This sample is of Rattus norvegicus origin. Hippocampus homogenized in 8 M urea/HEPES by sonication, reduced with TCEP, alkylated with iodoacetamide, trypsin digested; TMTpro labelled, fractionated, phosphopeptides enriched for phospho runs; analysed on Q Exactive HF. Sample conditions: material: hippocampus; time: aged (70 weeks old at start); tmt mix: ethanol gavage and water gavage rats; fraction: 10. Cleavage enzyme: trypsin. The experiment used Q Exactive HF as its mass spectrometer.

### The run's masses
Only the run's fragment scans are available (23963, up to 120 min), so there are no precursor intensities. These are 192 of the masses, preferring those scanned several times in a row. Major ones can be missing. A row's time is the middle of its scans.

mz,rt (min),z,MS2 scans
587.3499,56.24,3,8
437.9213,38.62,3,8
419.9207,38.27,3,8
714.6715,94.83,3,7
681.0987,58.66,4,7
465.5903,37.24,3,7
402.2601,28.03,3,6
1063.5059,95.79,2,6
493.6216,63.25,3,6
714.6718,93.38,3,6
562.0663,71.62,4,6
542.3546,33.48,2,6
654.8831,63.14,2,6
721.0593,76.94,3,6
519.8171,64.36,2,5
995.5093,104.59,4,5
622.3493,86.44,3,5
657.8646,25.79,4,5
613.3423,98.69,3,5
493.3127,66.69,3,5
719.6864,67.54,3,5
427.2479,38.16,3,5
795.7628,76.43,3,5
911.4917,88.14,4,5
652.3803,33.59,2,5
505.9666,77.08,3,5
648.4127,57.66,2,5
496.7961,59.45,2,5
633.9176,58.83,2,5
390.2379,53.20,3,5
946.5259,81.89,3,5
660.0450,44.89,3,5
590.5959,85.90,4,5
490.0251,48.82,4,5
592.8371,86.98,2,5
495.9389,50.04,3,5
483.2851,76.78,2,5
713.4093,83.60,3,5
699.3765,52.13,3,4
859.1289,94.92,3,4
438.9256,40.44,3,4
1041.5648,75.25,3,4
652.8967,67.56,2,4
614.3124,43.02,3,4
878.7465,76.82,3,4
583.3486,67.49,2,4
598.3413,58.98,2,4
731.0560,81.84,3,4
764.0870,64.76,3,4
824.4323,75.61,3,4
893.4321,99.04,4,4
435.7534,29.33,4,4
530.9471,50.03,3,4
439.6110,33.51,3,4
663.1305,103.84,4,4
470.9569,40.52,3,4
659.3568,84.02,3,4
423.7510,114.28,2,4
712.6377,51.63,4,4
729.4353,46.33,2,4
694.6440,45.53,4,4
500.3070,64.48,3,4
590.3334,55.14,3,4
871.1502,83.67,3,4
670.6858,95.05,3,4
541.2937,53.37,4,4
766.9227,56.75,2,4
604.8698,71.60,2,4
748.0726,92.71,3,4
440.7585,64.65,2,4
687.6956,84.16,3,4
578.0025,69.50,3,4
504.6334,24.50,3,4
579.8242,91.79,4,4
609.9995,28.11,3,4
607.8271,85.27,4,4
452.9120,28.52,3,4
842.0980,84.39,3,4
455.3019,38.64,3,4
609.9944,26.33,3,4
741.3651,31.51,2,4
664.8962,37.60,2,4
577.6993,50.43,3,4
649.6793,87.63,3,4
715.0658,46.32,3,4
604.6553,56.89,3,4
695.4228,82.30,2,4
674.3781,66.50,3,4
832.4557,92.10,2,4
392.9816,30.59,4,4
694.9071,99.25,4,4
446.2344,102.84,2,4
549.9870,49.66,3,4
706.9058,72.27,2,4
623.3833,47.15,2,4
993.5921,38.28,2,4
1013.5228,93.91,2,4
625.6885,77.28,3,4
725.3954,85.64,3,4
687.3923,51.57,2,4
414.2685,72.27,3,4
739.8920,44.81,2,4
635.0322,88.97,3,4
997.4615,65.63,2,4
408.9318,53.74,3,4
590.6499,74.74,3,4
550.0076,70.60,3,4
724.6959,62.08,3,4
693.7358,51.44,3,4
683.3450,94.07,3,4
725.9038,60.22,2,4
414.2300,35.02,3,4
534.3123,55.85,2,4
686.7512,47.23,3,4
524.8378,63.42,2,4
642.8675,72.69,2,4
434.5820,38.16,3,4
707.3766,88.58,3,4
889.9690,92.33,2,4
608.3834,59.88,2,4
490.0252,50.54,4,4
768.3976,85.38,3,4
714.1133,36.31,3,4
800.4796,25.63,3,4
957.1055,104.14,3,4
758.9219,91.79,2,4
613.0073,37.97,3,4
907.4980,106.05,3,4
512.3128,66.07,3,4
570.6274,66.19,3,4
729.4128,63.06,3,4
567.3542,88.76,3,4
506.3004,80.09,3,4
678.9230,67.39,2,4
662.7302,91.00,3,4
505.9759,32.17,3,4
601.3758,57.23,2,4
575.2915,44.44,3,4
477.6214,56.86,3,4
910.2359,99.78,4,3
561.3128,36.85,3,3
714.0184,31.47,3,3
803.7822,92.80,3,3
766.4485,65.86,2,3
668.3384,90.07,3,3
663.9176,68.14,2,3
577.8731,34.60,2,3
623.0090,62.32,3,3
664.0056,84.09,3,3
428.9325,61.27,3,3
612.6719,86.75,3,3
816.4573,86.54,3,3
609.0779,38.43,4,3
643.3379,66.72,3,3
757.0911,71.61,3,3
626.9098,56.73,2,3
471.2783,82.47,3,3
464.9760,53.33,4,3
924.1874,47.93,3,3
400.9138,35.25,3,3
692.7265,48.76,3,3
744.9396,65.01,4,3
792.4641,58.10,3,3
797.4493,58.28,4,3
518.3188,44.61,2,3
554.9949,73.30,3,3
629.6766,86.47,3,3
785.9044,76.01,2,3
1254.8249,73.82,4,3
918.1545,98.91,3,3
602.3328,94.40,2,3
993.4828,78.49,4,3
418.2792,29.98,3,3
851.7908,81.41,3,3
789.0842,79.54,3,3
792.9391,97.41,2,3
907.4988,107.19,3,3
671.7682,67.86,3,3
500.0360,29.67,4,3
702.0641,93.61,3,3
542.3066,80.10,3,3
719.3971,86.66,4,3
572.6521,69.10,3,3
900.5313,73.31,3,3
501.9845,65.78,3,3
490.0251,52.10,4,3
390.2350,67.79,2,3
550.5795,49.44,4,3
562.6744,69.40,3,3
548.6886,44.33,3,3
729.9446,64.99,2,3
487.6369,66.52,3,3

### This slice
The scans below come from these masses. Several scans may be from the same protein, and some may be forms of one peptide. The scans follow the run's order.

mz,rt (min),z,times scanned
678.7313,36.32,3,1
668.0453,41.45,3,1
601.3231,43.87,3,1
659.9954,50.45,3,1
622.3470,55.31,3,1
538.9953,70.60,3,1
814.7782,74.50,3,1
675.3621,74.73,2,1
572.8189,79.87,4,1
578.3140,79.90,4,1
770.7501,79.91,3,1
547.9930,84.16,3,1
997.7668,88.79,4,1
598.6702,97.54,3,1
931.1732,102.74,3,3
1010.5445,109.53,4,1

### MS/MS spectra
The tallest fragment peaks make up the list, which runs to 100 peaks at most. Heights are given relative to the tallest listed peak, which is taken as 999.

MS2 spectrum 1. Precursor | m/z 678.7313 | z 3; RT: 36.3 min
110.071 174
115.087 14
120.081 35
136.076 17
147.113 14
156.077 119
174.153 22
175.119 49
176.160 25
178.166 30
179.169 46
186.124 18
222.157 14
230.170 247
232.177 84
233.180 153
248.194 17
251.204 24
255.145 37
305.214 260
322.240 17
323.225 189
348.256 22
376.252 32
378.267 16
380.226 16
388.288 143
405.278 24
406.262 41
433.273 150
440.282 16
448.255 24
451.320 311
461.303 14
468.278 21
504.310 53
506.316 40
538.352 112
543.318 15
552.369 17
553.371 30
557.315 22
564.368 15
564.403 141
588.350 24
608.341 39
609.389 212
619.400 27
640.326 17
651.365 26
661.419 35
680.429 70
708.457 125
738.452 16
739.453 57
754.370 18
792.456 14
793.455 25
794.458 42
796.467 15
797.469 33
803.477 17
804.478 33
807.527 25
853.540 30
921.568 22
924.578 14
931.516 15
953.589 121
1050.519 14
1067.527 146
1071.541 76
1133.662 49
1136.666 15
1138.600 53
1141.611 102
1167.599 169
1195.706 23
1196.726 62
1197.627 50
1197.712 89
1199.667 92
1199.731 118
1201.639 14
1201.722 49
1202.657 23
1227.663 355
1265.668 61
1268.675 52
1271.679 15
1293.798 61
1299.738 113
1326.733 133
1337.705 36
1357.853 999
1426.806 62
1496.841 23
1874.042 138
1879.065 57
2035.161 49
Annotated peaks: 451.32 (y1+), 538.35 (y2+), 609.39 (y3+), 708.46 (y4+), 807.53 (y5+), 921.57 (y6+), 406.26 (b1+), 953.59 (b3+), 557.32 (b4++), 1227.66 (b5+), 1326.73 (b6+), 1496.84 (b8+), 378.27 (a1+), 1199.67 (a5+), 305.21 (whole tag)
Sequence: (tmtpro)-TK(tmtpro)DC(cam)NVVASK(tmtpro)
Match confidence: confident, 99%
Protein: Bridge-like lipid transfer protein family member 3A (Bltp3a, A0A8I5ZTR4)

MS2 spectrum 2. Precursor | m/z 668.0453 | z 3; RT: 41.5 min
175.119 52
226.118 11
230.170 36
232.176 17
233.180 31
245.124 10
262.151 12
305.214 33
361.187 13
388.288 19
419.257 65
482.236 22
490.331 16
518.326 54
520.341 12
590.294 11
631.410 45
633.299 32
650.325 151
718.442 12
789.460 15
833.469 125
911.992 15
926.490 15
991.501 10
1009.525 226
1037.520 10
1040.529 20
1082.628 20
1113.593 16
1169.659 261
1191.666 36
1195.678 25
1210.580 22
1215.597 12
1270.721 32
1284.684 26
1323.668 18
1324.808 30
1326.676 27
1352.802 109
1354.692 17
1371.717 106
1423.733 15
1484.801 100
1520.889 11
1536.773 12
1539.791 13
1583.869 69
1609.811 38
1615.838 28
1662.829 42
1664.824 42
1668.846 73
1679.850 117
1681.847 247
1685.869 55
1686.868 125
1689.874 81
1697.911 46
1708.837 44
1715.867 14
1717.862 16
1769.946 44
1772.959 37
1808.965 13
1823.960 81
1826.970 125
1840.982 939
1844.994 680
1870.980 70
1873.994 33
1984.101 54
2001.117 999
Annotated peaks: 175.12 (y1+), 262.15 (y2+), 482.24 (y4+), 650.33 (y6+), 1082.63 (y7+), 1169.66 (y8+), 1284.68 (y9+), 1371.72 (y10+), 1484.80 (y11+), 1583.87 (y12+), 419.26 (b1+), 518.33 (b2+), 631.41 (b3+), 718.44 (b4+), 833.47 (b5+), 1352.80 (b7+), 1520.89 (b9+), 789.46 (b10++), 245.12 (y2-NH3+), 633.30 (y6-NH3+), 1354.69 (y10-NH3+), 490.33 (a2+), 1324.81 (a7+), 226.12 (int(PAG)), 305.21 (whole tag)
Sequence: (tmtpro)-NVLSDSK(tmtpro)PAGYSR
Match confidence: confident, 99%
Protein: Coronin-1B (Coro1b, O89046)

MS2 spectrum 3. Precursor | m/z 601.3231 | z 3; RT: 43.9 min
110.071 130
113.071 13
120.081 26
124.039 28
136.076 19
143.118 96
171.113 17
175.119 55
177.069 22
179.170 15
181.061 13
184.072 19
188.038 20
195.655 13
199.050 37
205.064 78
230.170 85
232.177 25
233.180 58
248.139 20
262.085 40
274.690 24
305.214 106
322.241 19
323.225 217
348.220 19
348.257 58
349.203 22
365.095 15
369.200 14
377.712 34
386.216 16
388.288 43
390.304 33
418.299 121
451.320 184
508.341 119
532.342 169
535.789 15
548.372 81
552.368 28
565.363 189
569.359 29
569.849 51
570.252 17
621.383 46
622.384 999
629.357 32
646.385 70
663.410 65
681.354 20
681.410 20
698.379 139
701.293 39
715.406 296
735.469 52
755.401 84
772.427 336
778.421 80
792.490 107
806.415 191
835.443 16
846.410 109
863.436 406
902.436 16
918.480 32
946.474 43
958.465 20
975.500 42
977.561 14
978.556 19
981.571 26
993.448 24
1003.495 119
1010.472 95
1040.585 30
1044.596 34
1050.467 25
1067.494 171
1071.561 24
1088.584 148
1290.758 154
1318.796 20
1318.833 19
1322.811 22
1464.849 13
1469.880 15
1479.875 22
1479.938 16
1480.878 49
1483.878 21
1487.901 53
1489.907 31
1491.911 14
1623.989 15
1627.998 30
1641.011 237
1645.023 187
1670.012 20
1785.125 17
Annotated peaks: 451.32 (y1+), 508.34 (y2+), 565.36 (y3+), 622.38 (y4+), 735.47 (y5+), 792.49 (y6+), 418.30 (b1+), 532.34 (b2+), 646.39 (b3+), 806.42 (b4+), 863.44 (b5+), 1010.47 (b6+), 1067.49 (b7+), 629.36 (b3-NH3+), 846.41 (b5-NH3+), 946.47 (b6-CH4SO+), 993.45 (b6-NH3+), 1003.50 (b7-CH4SO+), 1050.47 (b7-NH3+), 390.30 (a1+), 778.42 (a4+), 835.44 (a5+), 143.12 (int(GI-CO)), 171.11 (int(GI)), 177.07 (int(GM(ox)-CO)), 205.06 (int(GM(ox))), 262.09 (int(GM(ox)G)), 365.10 (int(C(cam)GM(ox))), 305.21 (whole tag)
Sequence: (tmtpro)-LNNC(cam)GM(ox)GIGGGK(tmtpro)
Match confidence: confident, 99%
Protein: Ran GTPase-activating protein 1 (Rangap1, A0A0G2K5R3)

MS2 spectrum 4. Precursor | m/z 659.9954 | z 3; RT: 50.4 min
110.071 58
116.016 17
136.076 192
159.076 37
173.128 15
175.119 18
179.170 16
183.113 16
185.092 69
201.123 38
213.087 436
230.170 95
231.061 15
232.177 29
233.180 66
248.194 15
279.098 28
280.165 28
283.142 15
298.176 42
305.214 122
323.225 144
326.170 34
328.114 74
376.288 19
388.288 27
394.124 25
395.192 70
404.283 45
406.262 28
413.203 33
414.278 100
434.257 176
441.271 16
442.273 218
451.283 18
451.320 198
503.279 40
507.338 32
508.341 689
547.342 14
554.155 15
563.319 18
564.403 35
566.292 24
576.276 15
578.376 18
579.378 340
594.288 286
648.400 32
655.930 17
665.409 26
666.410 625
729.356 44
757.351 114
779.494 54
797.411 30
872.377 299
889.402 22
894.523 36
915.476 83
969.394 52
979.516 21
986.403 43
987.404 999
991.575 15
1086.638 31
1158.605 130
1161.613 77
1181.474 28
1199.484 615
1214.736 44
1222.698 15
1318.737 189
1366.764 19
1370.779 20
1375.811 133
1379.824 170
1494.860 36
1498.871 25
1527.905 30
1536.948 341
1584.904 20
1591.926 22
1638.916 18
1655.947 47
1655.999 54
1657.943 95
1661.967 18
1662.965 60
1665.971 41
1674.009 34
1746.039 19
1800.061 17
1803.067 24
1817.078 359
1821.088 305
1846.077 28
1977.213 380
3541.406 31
Annotated peaks: 451.32 (y1+), 508.34 (y2+), 579.38 (y3+), 666.41 (y4+), 779.49 (y5+), 894.52 (y6+), 991.58 (y7+), 434.26 (b1+), 594.29 (b2+), 757.35 (b3+), 872.38 (b4+), 987.40 (b5+), 1199.48 (b7+), 648.40 (y4-H2O+), 576.28 (b2-H2O+), 969.39 (b5-H2O+), 1181.47 (b7-H2O+), 406.26 (a1+), 566.29 (a2+), 729.36 (a3+), 159.08 (int(SA)), 173.13 (int(IS-CO)), 183.11 (int(IS-H2O)), 185.09 (int(DP-CO)), 201.12 (int(IS)), 213.09 (int(DP)), 231.06 (int(DD)), 279.10 (int(YD)), 326.17 (int(PDI)), 328.11 (int(DDP)), 394.12 (int(YDD)), 413.20 (int(PDIS)), 554.16 (int(C(cam)YDD)), 136.08 (Imm-Y), 305.21 (whole tag)
Sequence: (tmtpro)-EC(cam)YDDPDISAGK(tmtpro)
Match confidence: confident, 99%
Protein: Ubiquitin carboxyl-terminal hydrolase CYLD (Cyld, Q66H62)

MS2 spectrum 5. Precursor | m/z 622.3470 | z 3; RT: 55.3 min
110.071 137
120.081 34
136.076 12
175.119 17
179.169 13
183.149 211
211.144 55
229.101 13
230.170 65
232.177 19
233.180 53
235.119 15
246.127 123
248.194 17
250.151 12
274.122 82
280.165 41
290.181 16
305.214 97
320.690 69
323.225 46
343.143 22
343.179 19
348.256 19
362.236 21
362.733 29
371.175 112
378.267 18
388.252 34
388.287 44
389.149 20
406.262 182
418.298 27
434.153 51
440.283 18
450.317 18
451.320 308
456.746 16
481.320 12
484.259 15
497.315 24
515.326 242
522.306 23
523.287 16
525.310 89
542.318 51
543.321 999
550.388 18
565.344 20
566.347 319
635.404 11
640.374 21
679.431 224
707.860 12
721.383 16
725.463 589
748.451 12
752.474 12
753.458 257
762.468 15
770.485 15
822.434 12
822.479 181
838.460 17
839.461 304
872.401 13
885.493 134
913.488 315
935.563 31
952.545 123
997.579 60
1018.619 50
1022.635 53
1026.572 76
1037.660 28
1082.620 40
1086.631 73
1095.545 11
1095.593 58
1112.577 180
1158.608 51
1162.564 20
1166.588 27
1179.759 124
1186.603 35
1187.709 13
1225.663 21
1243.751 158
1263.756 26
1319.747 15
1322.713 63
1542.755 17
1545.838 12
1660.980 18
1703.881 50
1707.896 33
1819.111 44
Annotated peaks: 451.32 (y1+), 566.35 (y2+), 679.43 (y3+), 839.46 (y4+), 952.55 (y5+), 1112.58 (y6+), 1225.66 (y7+), 1322.71 (y8+), 406.26 (b1+), 543.32 (b2+), 640.37 (b3+), 320.69 (b3++), 753.46 (b4+), 913.49 (b5+), 1026.57 (b6+), 1186.60 (b7+), 707.86 (b9++), 822.43 (y4-NH3+), 1095.55 (y6-NH3+), 721.38 (y9-H2O++), 525.31 (b2-H2O+), 378.27 (a1+), 515.33 (a2+), 725.46 (a4+), 885.49 (a5+), 1158.61 (a7+), 183.15 (int(PI-CO)), 211.14 (int(PI)), 235.12 (int(HP)), 246.13 (int(IC(cam)-CO)), 274.12 (int(IC(cam))), 371.18 (int(PIC(cam))), 389.15 (int(C(cam)LD)), 434.15 (int(C(cam)LC(cam))), 484.26 (int(PIC(cam)L)), 110.07 (Imm-H), 305.21 (whole tag)
Sequence: (tmtpro)-THPIC(cam)LC(cam)LDK(tmtpro)
Match confidence: confident, 99%
Protein: Bridge-like lipid transfer protein family member 3A (Bltp3a, A0A8I5ZTR4)

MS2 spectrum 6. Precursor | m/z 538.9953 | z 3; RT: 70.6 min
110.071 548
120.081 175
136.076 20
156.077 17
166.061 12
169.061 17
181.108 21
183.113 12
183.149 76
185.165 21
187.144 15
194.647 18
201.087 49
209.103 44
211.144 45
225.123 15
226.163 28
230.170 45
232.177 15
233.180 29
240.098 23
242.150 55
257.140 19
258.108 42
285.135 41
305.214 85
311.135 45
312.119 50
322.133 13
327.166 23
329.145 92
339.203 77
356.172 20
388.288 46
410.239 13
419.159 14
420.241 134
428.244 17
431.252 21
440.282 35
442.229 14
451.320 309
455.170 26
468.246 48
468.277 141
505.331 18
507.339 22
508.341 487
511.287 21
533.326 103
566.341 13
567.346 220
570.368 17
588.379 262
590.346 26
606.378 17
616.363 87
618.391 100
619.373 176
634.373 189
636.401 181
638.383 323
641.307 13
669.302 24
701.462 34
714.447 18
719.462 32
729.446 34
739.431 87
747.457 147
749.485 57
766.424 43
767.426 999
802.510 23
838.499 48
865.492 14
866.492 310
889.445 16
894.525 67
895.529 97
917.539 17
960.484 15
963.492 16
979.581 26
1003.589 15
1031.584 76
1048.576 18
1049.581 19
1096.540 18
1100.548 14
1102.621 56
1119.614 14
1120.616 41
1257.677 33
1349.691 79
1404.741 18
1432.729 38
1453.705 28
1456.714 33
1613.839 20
Annotated peaks: 451.32 (y1+), 226.16 (y1++), 508.34 (y2+), 636.40 (y3+), 749.49 (y4+), 468.28 (b1+), 567.35 (b2+), 638.38 (b3+), 767.43 (b4+), 866.49 (b5+), 979.58 (b6+), 618.39 (y3-H2O+), 619.37 (y3-NH3+), 440.28 (a1+), 739.43 (a4+), 838.50 (a5+), 201.09 (int(AE)), 242.15 (int(LQ)), 136.08 (Imm-Y), 305.21 (whole tag)
Sequence: (tmtpro)-YVAEVLQGK(tmtpro)
Match confidence: confident, 99%
Protein: B box and SPRY domain-containing protein (Bspry, Q6P6S3)
Another precursor seems to contribute: (tmtpro)-DITLFHAMDTLHK(tmtpro) (4+, m/z 538.30): 533.33 (b2+), 588.38 (y2+), 634.37 (b3+), 701.46 (y3+), 747.46 (b4+), 802.51 (y4+), 894.53 (b5+), 917.54 (y5+), 1031.58 (b6+), 1048.58 (y6+), 1102.62 (b7+), 1119.61 (y7+)

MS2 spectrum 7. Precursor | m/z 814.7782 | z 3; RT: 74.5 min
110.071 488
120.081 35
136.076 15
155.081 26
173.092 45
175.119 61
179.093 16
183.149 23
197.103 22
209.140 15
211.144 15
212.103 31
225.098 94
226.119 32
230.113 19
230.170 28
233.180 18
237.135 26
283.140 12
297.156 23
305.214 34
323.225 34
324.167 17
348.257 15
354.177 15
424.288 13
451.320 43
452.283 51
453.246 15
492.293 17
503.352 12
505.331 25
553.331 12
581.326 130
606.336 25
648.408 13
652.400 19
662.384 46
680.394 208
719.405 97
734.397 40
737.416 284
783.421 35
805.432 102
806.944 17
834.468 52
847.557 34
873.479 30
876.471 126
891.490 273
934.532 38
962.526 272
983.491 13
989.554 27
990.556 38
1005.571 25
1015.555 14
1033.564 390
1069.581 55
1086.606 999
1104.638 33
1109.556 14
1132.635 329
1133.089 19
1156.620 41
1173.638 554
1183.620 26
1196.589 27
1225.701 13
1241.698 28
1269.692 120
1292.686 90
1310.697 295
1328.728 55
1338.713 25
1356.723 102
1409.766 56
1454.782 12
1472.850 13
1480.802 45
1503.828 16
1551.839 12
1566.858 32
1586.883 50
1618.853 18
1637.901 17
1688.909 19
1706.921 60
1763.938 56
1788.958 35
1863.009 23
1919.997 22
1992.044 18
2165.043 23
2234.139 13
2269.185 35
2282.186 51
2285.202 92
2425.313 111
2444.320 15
Annotated peaks: 175.12 (y1+), 492.29 (y4+), 606.34 (y5+), 734.40 (y6+), 805.43 (y7+), 876.47 (y8+), 989.55 (y9+), 1086.61 (y10+), 1173.64 (y11+), 1310.70 (y12+), 1409.77 (y13+), 1480.80 (y14+), 1551.84 (y15+), 452.28 (b1+), 581.33 (b2+), 680.39 (b3+), 737.42 (b4+), 834.47 (b5+), 891.49 (b6+), 962.53 (b7+), 1033.56 (b8+), 1132.64 (b9+), 1269.69 (b10+), 1356.72 (b11+), 1566.86 (b13+), 1637.90 (b14+), 1069.58 (y10-NH3+), 1156.62 (y11-NH3+), 1292.69 (y12-H2O+), 662.38 (b3-H2O+), 719.41 (b4-H2O+), 873.48 (b6-H2O+), 1015.56 (b8-H2O+), 1338.71 (b11-H2O+), 424.29 (a1+), 553.33 (a2+), 652.40 (a3+), 934.53 (a7+), 1005.57 (a8+), 1104.64 (a9+), 1241.70 (a10+), 1328.73 (a11+), 155.08 (int(GP)), 183.15 (int(PL-CO)), 197.10 (int(HS-CO)), 209.14 (int(VH-CO)), 211.14 (int(PL)), 212.10 (int(GPG)), 225.10 (int(HS)), 226.12 (int(PGA)), 237.14 (int(VH)), 283.14 (int(GPGA)), 297.16 (int(PGAA)), 324.17 (int(VHS)), 110.07 (Imm-H), 120.08 (Imm-F), 305.21 (whole tag)
Sequence: (tmtpro)-FEVGPGAAVHSPLAAQNGFLR
Match confidence: confident, 99%
Protein: Bridge-like lipid transfer protein family member 3A (Bltp3a, A0A8I5ZTR4)

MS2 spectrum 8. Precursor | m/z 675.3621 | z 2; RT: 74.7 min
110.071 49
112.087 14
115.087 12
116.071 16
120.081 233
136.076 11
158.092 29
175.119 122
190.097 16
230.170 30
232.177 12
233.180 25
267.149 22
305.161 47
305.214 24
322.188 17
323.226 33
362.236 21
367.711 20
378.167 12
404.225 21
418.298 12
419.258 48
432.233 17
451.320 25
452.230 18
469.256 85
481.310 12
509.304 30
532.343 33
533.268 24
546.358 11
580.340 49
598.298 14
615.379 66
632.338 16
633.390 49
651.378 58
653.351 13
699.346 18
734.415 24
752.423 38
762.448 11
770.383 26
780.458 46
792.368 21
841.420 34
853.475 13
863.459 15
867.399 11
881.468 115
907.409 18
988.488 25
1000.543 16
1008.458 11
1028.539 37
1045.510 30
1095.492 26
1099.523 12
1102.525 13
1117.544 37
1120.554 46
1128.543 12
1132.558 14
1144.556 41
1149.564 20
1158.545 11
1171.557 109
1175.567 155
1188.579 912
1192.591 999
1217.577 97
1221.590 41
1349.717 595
Annotated peaks: 175.12 (y1+), 322.19 (y2+), 469.26 (y3+), 598.30 (y4+), 699.35 (y5+), 770.38 (y6+), 841.42 (y7+), 988.49 (y8+), 362.24 (b1+), 509.30 (b2+), 580.34 (b3+), 651.38 (b4+), 752.42 (b5+), 881.47 (b6+), 1028.54 (b7+), 158.09 (y1-NH3+), 305.16 (y2-NH3+), 452.23 (y3-NH3+), 734.42 (b5-H2O+), 863.46 (b6-H2O+), 481.31 (a2+), 853.48 (a6+), 1000.54 (a7+), 1349.72 (prec+), 378.17 (int(TEF)), 112.09 (Imm-R-NH3), 120.08 (Imm-F), 305.21 (whole tag)
Sequence: (tmtpro)-GFAATEFFR
Match confidence: confident, 99%
Protein: Bridge-like lipid transfer protein family member 3A (Bltp3a, A0A8I5ZTR4)

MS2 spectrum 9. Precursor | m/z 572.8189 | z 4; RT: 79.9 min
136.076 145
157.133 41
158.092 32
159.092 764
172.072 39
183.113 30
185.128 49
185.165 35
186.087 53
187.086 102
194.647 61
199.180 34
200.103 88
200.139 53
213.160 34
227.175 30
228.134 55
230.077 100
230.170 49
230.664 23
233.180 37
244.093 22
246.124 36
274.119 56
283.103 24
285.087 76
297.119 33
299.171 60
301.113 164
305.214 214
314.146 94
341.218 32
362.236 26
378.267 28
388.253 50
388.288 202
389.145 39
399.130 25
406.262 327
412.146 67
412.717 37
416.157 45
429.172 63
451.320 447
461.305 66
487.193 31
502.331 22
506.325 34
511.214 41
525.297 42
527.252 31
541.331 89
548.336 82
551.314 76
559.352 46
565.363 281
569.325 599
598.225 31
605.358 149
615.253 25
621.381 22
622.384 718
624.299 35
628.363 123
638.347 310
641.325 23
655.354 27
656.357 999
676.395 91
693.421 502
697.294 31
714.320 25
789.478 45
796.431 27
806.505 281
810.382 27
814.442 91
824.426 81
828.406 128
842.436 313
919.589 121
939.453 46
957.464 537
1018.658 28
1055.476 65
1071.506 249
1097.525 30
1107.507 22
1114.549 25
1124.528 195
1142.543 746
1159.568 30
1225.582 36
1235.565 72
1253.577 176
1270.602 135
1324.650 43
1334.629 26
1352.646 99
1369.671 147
Annotated peaks: 451.32 (y1+), 565.36 (y2+), 622.38 (y3+), 693.42 (y4+), 806.51 (y5+), 919.59 (y6+), 1018.66 (y7+), 406.26 (b1+), 569.33 (b2+), 656.36 (b3+), 842.44 (b4+), 957.46 (b5+), 1071.51 (b6+), 1142.54 (b7+), 1270.60 (b8+), 1369.67 (b9+), 548.34 (y2-NH3+), 605.36 (y3-NH3+), 676.40 (y4-NH3+), 789.48 (y5-NH3+), 551.31 (b2-H2O+), 638.35 (b3-H2O+), 824.43 (b4-H2O+), 939.45 (b5-H2O+), 1124.53 (b7-H2O+), 1253.58 (b8-NH3+), 1352.65 (b9-NH3+), 378.27 (a1+), 541.33 (a2+), 628.36 (a3+), 814.44 (a4+), 1114.55 (a7+), 157.13 (int(LA-CO)), 158.09 (int(NA-CO)), 172.07 (int(GN)), 185.13 (int(LA)), 185.17 (int(VI-CO)), 186.09 (int(NA)), 199.18 (int(IL-CO)), 200.10 (int(AQ)), 200.14 (int(QV-CO)), 213.16 (int(VI)), 227.18 (int(IL)), 228.13 (int(QV)), 230.08 (int(DN)), 246.12 (int(SW-CO)), 274.12 (int(SW)), 299.17 (int(AQV)), 301.11 (int(DNA)), 314.15 (int(NAQ)), 341.22 (int(QVI)), 389.15 (int(SWD)), 416.16 (int(WDN)), 429.17 (int(DNAQ)), 487.19 (int(WDNA)), 136.08 (Imm-Y), 159.09 (Imm-W), 305.21 (whole tag)
Sequence: (tmtpro)-TYSWDNAQVILAGNK(tmtpro)
Match confidence: confident, 99%
Protein: Ras-related protein Rab-3C (Rab3c, P62824)

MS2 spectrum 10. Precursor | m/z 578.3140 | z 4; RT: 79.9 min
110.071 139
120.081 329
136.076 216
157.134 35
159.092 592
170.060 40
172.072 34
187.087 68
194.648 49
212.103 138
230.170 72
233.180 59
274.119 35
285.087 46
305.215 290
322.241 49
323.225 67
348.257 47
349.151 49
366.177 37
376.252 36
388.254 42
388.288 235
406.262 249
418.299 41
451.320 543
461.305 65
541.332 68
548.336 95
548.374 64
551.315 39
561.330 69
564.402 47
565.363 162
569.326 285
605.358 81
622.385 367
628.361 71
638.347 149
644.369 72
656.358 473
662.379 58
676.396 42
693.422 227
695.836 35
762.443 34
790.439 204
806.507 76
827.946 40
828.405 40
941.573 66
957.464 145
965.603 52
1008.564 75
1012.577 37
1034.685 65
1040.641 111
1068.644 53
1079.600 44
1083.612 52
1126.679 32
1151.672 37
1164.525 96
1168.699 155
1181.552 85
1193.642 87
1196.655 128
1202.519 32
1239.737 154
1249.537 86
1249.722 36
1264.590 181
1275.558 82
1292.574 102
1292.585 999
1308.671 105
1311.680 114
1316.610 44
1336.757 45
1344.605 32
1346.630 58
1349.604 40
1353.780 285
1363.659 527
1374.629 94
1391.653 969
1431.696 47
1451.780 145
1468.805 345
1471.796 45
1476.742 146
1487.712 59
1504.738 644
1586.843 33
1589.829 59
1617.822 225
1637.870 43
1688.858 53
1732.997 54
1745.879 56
Annotated peaks: -
Sequence: no peptide assigned

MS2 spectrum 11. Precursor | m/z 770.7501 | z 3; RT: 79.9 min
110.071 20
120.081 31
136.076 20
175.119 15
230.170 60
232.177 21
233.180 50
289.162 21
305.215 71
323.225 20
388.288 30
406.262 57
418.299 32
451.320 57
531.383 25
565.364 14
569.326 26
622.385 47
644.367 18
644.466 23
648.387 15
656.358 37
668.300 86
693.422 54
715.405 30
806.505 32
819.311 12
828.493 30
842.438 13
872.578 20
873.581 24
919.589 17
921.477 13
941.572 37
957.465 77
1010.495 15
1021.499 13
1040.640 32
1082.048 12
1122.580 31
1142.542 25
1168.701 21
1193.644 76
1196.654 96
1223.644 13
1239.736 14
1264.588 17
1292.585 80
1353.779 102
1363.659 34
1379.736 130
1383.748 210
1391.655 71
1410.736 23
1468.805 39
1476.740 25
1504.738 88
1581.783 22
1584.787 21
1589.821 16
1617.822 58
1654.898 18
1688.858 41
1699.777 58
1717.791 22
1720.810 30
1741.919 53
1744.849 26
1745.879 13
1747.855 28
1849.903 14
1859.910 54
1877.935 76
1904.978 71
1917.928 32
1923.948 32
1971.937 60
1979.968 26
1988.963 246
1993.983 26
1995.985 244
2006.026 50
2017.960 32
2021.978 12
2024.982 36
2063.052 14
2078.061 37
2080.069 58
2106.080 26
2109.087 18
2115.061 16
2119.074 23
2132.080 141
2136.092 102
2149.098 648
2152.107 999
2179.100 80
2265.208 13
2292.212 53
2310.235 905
Annotated peaks: -
Sequence: unassigned

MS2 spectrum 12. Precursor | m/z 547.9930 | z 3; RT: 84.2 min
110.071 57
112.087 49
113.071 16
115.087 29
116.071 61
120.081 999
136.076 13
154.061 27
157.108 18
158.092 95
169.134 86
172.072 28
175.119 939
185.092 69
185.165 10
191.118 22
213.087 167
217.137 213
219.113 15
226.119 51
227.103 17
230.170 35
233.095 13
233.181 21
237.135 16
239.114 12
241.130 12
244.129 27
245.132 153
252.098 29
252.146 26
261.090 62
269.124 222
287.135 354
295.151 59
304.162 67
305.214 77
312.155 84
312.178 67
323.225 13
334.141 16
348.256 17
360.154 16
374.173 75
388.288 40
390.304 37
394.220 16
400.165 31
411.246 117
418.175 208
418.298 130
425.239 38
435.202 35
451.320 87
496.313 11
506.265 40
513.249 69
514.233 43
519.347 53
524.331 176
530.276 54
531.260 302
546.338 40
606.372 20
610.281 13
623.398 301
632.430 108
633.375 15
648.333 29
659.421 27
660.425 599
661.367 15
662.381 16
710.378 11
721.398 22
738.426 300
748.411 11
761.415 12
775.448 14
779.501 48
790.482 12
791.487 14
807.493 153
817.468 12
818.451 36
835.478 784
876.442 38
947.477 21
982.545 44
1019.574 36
Annotated peaks: 175.12 (y1+), 312.18 (y2+), 411.25 (y3+), 524.33 (y4+), 623.40 (y5+), 738.43 (y6+), 835.48 (y7+), 982.55 (y8+), 418.30 (b1+), 660.43 (b3+), 807.49 (b4+), 1019.57 (b6+), 157.11 (y1-H2O+), 158.09 (y1-NH3+), 295.15 (y2-NH3+), 394.22 (y3-NH3+), 606.37 (y5-NH3+), 721.40 (y6-NH3+), 817.47 (y7-H2O+), 818.45 (y7-NH3+), 390.30 (a1+), 519.35 (a2+), 632.43 (a3+), 779.50 (a4+), 185.09 (int(PD-CO)), 213.09 (int(PD)), 237.14 (int(VH)), 312.16 (int(PDV)), 360.15 (int(FPD)), 425.24 (int(PDVL)), 661.37 (int(PDVLVH)), 110.07 (Imm-H), 112.09 (Imm-R-NH3), 120.08 (Imm-F), 305.21 (whole tag)
Sequence: (tmtpro)-LEIFPDVLVHR
Match confidence: confident, 99%
Protein: E3 ubiquitin-protein ligase HERC2 (Herc2, A0A0G2JUC9)

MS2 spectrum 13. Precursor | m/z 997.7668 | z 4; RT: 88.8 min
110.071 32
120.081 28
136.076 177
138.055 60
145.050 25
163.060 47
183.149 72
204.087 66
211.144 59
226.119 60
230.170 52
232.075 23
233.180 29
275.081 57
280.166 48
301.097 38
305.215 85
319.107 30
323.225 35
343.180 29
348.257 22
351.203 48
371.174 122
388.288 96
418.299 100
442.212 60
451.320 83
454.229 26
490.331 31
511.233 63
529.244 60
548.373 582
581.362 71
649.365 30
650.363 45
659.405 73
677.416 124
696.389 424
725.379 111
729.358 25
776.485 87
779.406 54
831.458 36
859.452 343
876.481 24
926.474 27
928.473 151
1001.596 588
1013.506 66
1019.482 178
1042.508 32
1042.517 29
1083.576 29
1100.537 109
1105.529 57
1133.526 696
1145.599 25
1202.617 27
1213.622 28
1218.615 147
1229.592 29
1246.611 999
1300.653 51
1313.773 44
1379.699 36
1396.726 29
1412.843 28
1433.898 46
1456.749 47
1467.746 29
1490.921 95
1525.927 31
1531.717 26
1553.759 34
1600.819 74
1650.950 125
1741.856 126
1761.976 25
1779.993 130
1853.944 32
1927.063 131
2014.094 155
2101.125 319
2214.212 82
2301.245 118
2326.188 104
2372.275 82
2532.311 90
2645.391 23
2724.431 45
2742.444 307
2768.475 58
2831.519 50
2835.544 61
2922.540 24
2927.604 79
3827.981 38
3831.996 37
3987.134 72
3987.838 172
Annotated peaks: 451.32 (y1+), 548.37 (y2+), 677.42 (y3+), 776.49 (y4+), 1001.60 (y6+), 1433.90 (y7+), 1490.92 (y8+), 1650.95 (y9+), 1779.99 (y10+), 1927.06 (y11+), 2014.09 (y12+), 2101.13 (y13+), 2214.21 (y14+), 2301.25 (y15+), 2372.28 (y16+), 2532.31 (y17+), 2645.39 (y18+), 2742.44 (y19+), 418.30 (b1+), 581.36 (b2+), 696.39 (b3+), 859.45 (b4+), 1019.48 (b5+), 1133.53 (b6+), 1246.61 (b7+), 1456.75 (b9+), 659.41 (y3-H2O+), 1761.98 (y10-H2O+), 2724.43 (y19-H2O+), 1229.59 (b7-NH3+), 831.46 (a4+), 1105.53 (a6+), 1218.62 (a7+), 183.15 (int(IP-CO)), 211.14 (int(IP)), 226.12 (int(PQ)), 232.08 (int(C(cam)A)), 275.08 (int(C(cam)N)), 301.10 (int(C(cam)AS-H2O)), 319.11 (int(C(cam)AS)), 371.17 (int(PLC(cam))), 442.21 (int(PLC(cam)A)), 454.23 (int(PQVE)), 490.33 (int(GK(tmtpro))), 529.24 (int(PLC(cam)AS)), 650.36 (int(C(cam)GK(tmtpro))), 779.41 (int(EC(cam)GK(tmtpro))), 120.08 (Imm-F), 136.08 (Imm-Y), 305.22 (whole tag)
Sequence: (tmtpro)-LYDYC(cam)NIPLC(cam)ASLSSFEC(cam)GK(tmtpro)PQVEPK(tmtpro)
Match confidence: confident, 99%
Protein: Plasminogen (Plg, A0ABK0LPF3)

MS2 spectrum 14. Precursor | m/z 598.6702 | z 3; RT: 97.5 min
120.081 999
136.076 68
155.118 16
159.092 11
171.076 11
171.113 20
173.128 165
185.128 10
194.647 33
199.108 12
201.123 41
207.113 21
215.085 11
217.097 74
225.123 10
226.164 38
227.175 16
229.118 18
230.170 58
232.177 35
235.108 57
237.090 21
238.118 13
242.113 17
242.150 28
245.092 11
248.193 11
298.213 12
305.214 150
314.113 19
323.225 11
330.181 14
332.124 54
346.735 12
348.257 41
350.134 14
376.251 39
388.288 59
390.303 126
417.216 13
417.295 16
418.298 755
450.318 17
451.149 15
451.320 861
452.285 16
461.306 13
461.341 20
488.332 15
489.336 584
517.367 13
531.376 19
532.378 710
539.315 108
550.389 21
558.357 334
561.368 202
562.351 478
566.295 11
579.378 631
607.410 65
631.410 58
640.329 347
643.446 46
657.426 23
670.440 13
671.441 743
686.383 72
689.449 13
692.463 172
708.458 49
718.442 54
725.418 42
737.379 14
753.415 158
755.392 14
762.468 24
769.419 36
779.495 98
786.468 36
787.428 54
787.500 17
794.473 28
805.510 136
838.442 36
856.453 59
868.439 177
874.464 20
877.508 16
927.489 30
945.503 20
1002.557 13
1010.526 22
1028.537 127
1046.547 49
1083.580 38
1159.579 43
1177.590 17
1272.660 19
Annotated peaks: 451.32 (y1+), 226.16 (y1++), 579.38 (y2+), 692.46 (y3+), 346.74 (y3++), 779.50 (y4+), 418.30 (b1+), 489.34 (b2+), 640.33 (b3+), 753.42 (b4+), 868.44 (b5+), 561.37 (y2-H2O+), 562.35 (y2-NH3+), 762.47 (y4-NH3+), 390.30 (a1+), 461.34 (a2+), 725.42 (a4+), 173.13 (int(SL-CO)), 201.12 (int(SL)), 207.11 (int(FS-CO)), 217.10 (int(FS-H2O)), 229.12 (int(LD)), 235.11 (int(FS)), 242.15 (int(LQ)), 332.12 (int(DFS-H2O)), 350.13 (int(DFS)), 451.15 (int(AC(triox)LD)), 120.08 (Imm-F), 305.21 (whole tag)
Sequence: (tmtpro)-IAC(triox)LDFSLQK(tmtpro)
Match confidence: probable, 90%
Protein: T-complex protein 1 subunit alpha (Tcp1, P28480)

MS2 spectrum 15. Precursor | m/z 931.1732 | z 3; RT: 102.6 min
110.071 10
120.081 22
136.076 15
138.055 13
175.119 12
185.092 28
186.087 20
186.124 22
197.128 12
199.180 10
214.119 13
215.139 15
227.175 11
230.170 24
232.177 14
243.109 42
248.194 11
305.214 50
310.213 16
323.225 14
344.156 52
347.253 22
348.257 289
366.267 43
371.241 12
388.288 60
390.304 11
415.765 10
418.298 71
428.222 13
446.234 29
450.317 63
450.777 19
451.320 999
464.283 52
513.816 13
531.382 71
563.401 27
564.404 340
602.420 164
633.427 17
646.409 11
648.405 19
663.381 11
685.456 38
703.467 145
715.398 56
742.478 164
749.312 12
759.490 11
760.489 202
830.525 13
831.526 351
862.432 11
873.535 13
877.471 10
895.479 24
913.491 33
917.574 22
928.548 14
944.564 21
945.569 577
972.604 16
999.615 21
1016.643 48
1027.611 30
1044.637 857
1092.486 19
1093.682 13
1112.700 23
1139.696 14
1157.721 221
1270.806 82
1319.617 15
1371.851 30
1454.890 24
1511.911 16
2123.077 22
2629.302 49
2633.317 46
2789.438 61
Annotated peaks: 451.32 (y1+), 564.40 (y2+), 715.40 (y3+), 862.43 (y4+), 1092.49 (y6+), 1319.62 (y9+), 418.30 (b1+), 531.38 (b2+), 602.42 (b3+), 703.47 (b4+), 760.49 (b5+), 831.53 (b6+), 945.57 (b7+), 1044.64 (b8+), 1157.72 (b9+), 1270.81 (b10+), 1371.85 (b11+), 685.46 (b4-H2O+), 742.48 (b5-H2O+), 928.55 (b7-NH3+), 1027.61 (b8-NH3+), 1454.89 (b12-H2O+), 1511.91 (b13-H2O+), 390.30 (a1+), 917.57 (a7+), 1016.64 (a8+), 186.09 (int(AN)), 186.12 (int(NV-CO)), 197.13 (int(LT-H2O)), 199.18 (int(IL-CO)), 214.12 (int(NV)), 215.14 (int(LT)), 227.18 (int(IL)), 243.11 (int(GAN)), 344.16 (int(TGAN)), 305.21 (whole tag)
Sequence: (tmtpro)-ILATGANVILTTGGIDDM(ox)C(triox)LK(tmtpro)
Match confidence: probable, 90%
Protein: T-complex protein 1 subunit alpha (Tcp1, P28480)

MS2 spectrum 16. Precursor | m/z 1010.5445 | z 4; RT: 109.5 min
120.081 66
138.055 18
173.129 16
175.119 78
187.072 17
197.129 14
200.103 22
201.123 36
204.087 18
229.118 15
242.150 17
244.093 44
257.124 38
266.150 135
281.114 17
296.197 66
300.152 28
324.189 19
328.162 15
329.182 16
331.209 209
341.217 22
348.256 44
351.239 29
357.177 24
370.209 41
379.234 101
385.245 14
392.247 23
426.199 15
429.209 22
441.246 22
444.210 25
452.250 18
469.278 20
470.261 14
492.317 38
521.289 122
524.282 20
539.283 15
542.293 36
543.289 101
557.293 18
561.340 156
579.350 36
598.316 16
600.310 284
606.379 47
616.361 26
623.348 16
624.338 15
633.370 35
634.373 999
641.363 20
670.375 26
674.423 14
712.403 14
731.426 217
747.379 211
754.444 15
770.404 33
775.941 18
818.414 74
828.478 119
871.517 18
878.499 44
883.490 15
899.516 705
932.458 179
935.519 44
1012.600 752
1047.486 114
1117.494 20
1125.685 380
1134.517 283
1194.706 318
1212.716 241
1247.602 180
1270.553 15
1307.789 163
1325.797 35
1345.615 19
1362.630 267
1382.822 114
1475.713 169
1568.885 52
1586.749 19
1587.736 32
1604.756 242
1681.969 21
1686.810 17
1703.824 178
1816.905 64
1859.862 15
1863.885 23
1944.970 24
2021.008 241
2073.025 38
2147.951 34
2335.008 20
Annotated peaks: 175.12 (y1+), 331.21 (y3+), 543.29 (y5+), 600.31 (y6+), 747.38 (y7+), 818.41 (y8+), 932.46 (y9+), 1047.49 (y10+), 1134.52 (y11+), 1247.60 (y12+), 1362.63 (y13+), 1475.71 (y14+), 1604.76 (y15+), 1703.82 (y16+), 1816.91 (y17+), 1944.97 (y18+), 2073.03 (y20+), 392.25 (b1+), 521.29 (b2+), 634.37 (b3+), 731.43 (b4+), 828.48 (b5+), 899.52 (b6+), 1012.60 (b7+), 1125.69 (b8+), 1212.72 (b9+), 1325.80 (b10+), 1382.82 (b11+), 1568.89 (b13+), 1681.97 (b14+), 429.21 (y4-NH3+), 1117.49 (y11-NH3+), 1586.75 (y15-H2O+), 1587.74 (y15-NH3+), 1686.81 (y16-NH3+), 616.36 (b3-H2O+), 1194.71 (b9-H2O+), 1307.79 (b10-H2O+), 606.38 (a3+), 871.52 (a6+), 173.13 (int(IS-CO)), 187.07 (int(GE)), 200.10 (int(AQ)), 201.12 (int(IS)), 229.12 (int(VE)), 242.15 (int(QL)), 244.09 (int(GEG)), 257.12 (int(GAQ)), 266.15 (int(PPA)), 328.16 (int(AGAQ)), 341.22 (int(QLV)), 357.18 (int(LGEG)), 370.21 (int(GAQL)), 379.23 (int(IPPA)), 385.25 (int(ALIS)), 470.26 (int(QLVE)), 492.32 (int(PPALI)), 579.35 (int(PPALIS)), 120.08 (Imm-F)
Sequence: (tmtpro)-SEIPPALISLGEGLITAGAQLVELDLSDNAFGPDGVR
Match confidence: confident, 99%
Protein: Ran GTPase-activating protein 1 (Rangap1, A0A0G2K5R3)

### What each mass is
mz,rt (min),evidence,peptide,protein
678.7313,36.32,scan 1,(tmtpro)-TK(tmtpro)DC(cam)NVVASK(tmtpro),Bltp3a
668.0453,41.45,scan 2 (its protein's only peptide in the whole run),(tmtpro)-NVLSDSK(tmtpro)PAGYSR,Coro1b (rests on one peptide)
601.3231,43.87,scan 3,(tmtpro)-LNNC(cam)GM(ox)GIGGGK(tmtpro),Rangap1
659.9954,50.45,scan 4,(tmtpro)-EC(cam)YDDPDISAGK(tmtpro),Cyld
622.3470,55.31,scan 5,(tmtpro)-THPIC(cam)LC(cam)LDK(tmtpro),Bltp3a
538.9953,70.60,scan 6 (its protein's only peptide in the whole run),(tmtpro)-YVAEVLQGK(tmtpro),Bspry (rests on one peptide)
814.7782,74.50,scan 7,(tmtpro)-FEVGPGAAVHSPLAAQNGFLR,Bltp3a
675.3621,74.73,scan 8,(tmtpro)-GFAATEFFR,Bltp3a
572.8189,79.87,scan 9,(tmtpro)-TYSWDNAQVILAGNK(tmtpro),Rab3c
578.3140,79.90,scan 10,no label,-
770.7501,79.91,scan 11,no label,-
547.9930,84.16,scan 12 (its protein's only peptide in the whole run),(tmtpro)-LEIFPDVLVHR,Herc2 (rests on one peptide)
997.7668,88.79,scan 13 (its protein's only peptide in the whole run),(tmtpro)-LYDYC(cam)NIPLC(cam)ASLSSFEC(cam)GK(tmtpro)PQVEPK(tmtpro),Plg (rests on one peptide)
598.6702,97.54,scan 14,(tmtpro)-IAC(triox)LDFSLQK(tmtpro),Tcp1
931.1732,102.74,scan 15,(tmtpro)-ILATGANVILTTGGIDDM(ox)C(triox)LK(tmtpro),Tcp1
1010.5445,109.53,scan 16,(tmtpro)-SEIPPALISLGEGLITAGAQLVELDLSDNAFGPDGVR,Rangap1

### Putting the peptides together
- Scans 1, 5, 7 and 8: 4 peptides of Bridge-like lipid transfer protein family member 3A (Bltp3a, A0A8I5ZTR4). These scans cover residues 77-86, 224-233, 635-643 and 1255-1275 of its 1447 residues.
- Scans 3 and 16: 2 peptides of Ran GTPase-activating protein 1 (Rangap1, A0A0G2K5R3). These scans cover residues 142-178 and 197-208 of its 634 residues.
- Scans 14 and 15: 2 peptides of T-complex protein 1 subunit alpha (Tcp1, P28480). These scans cover residues 234-243 and 278-298 of its 556 residues.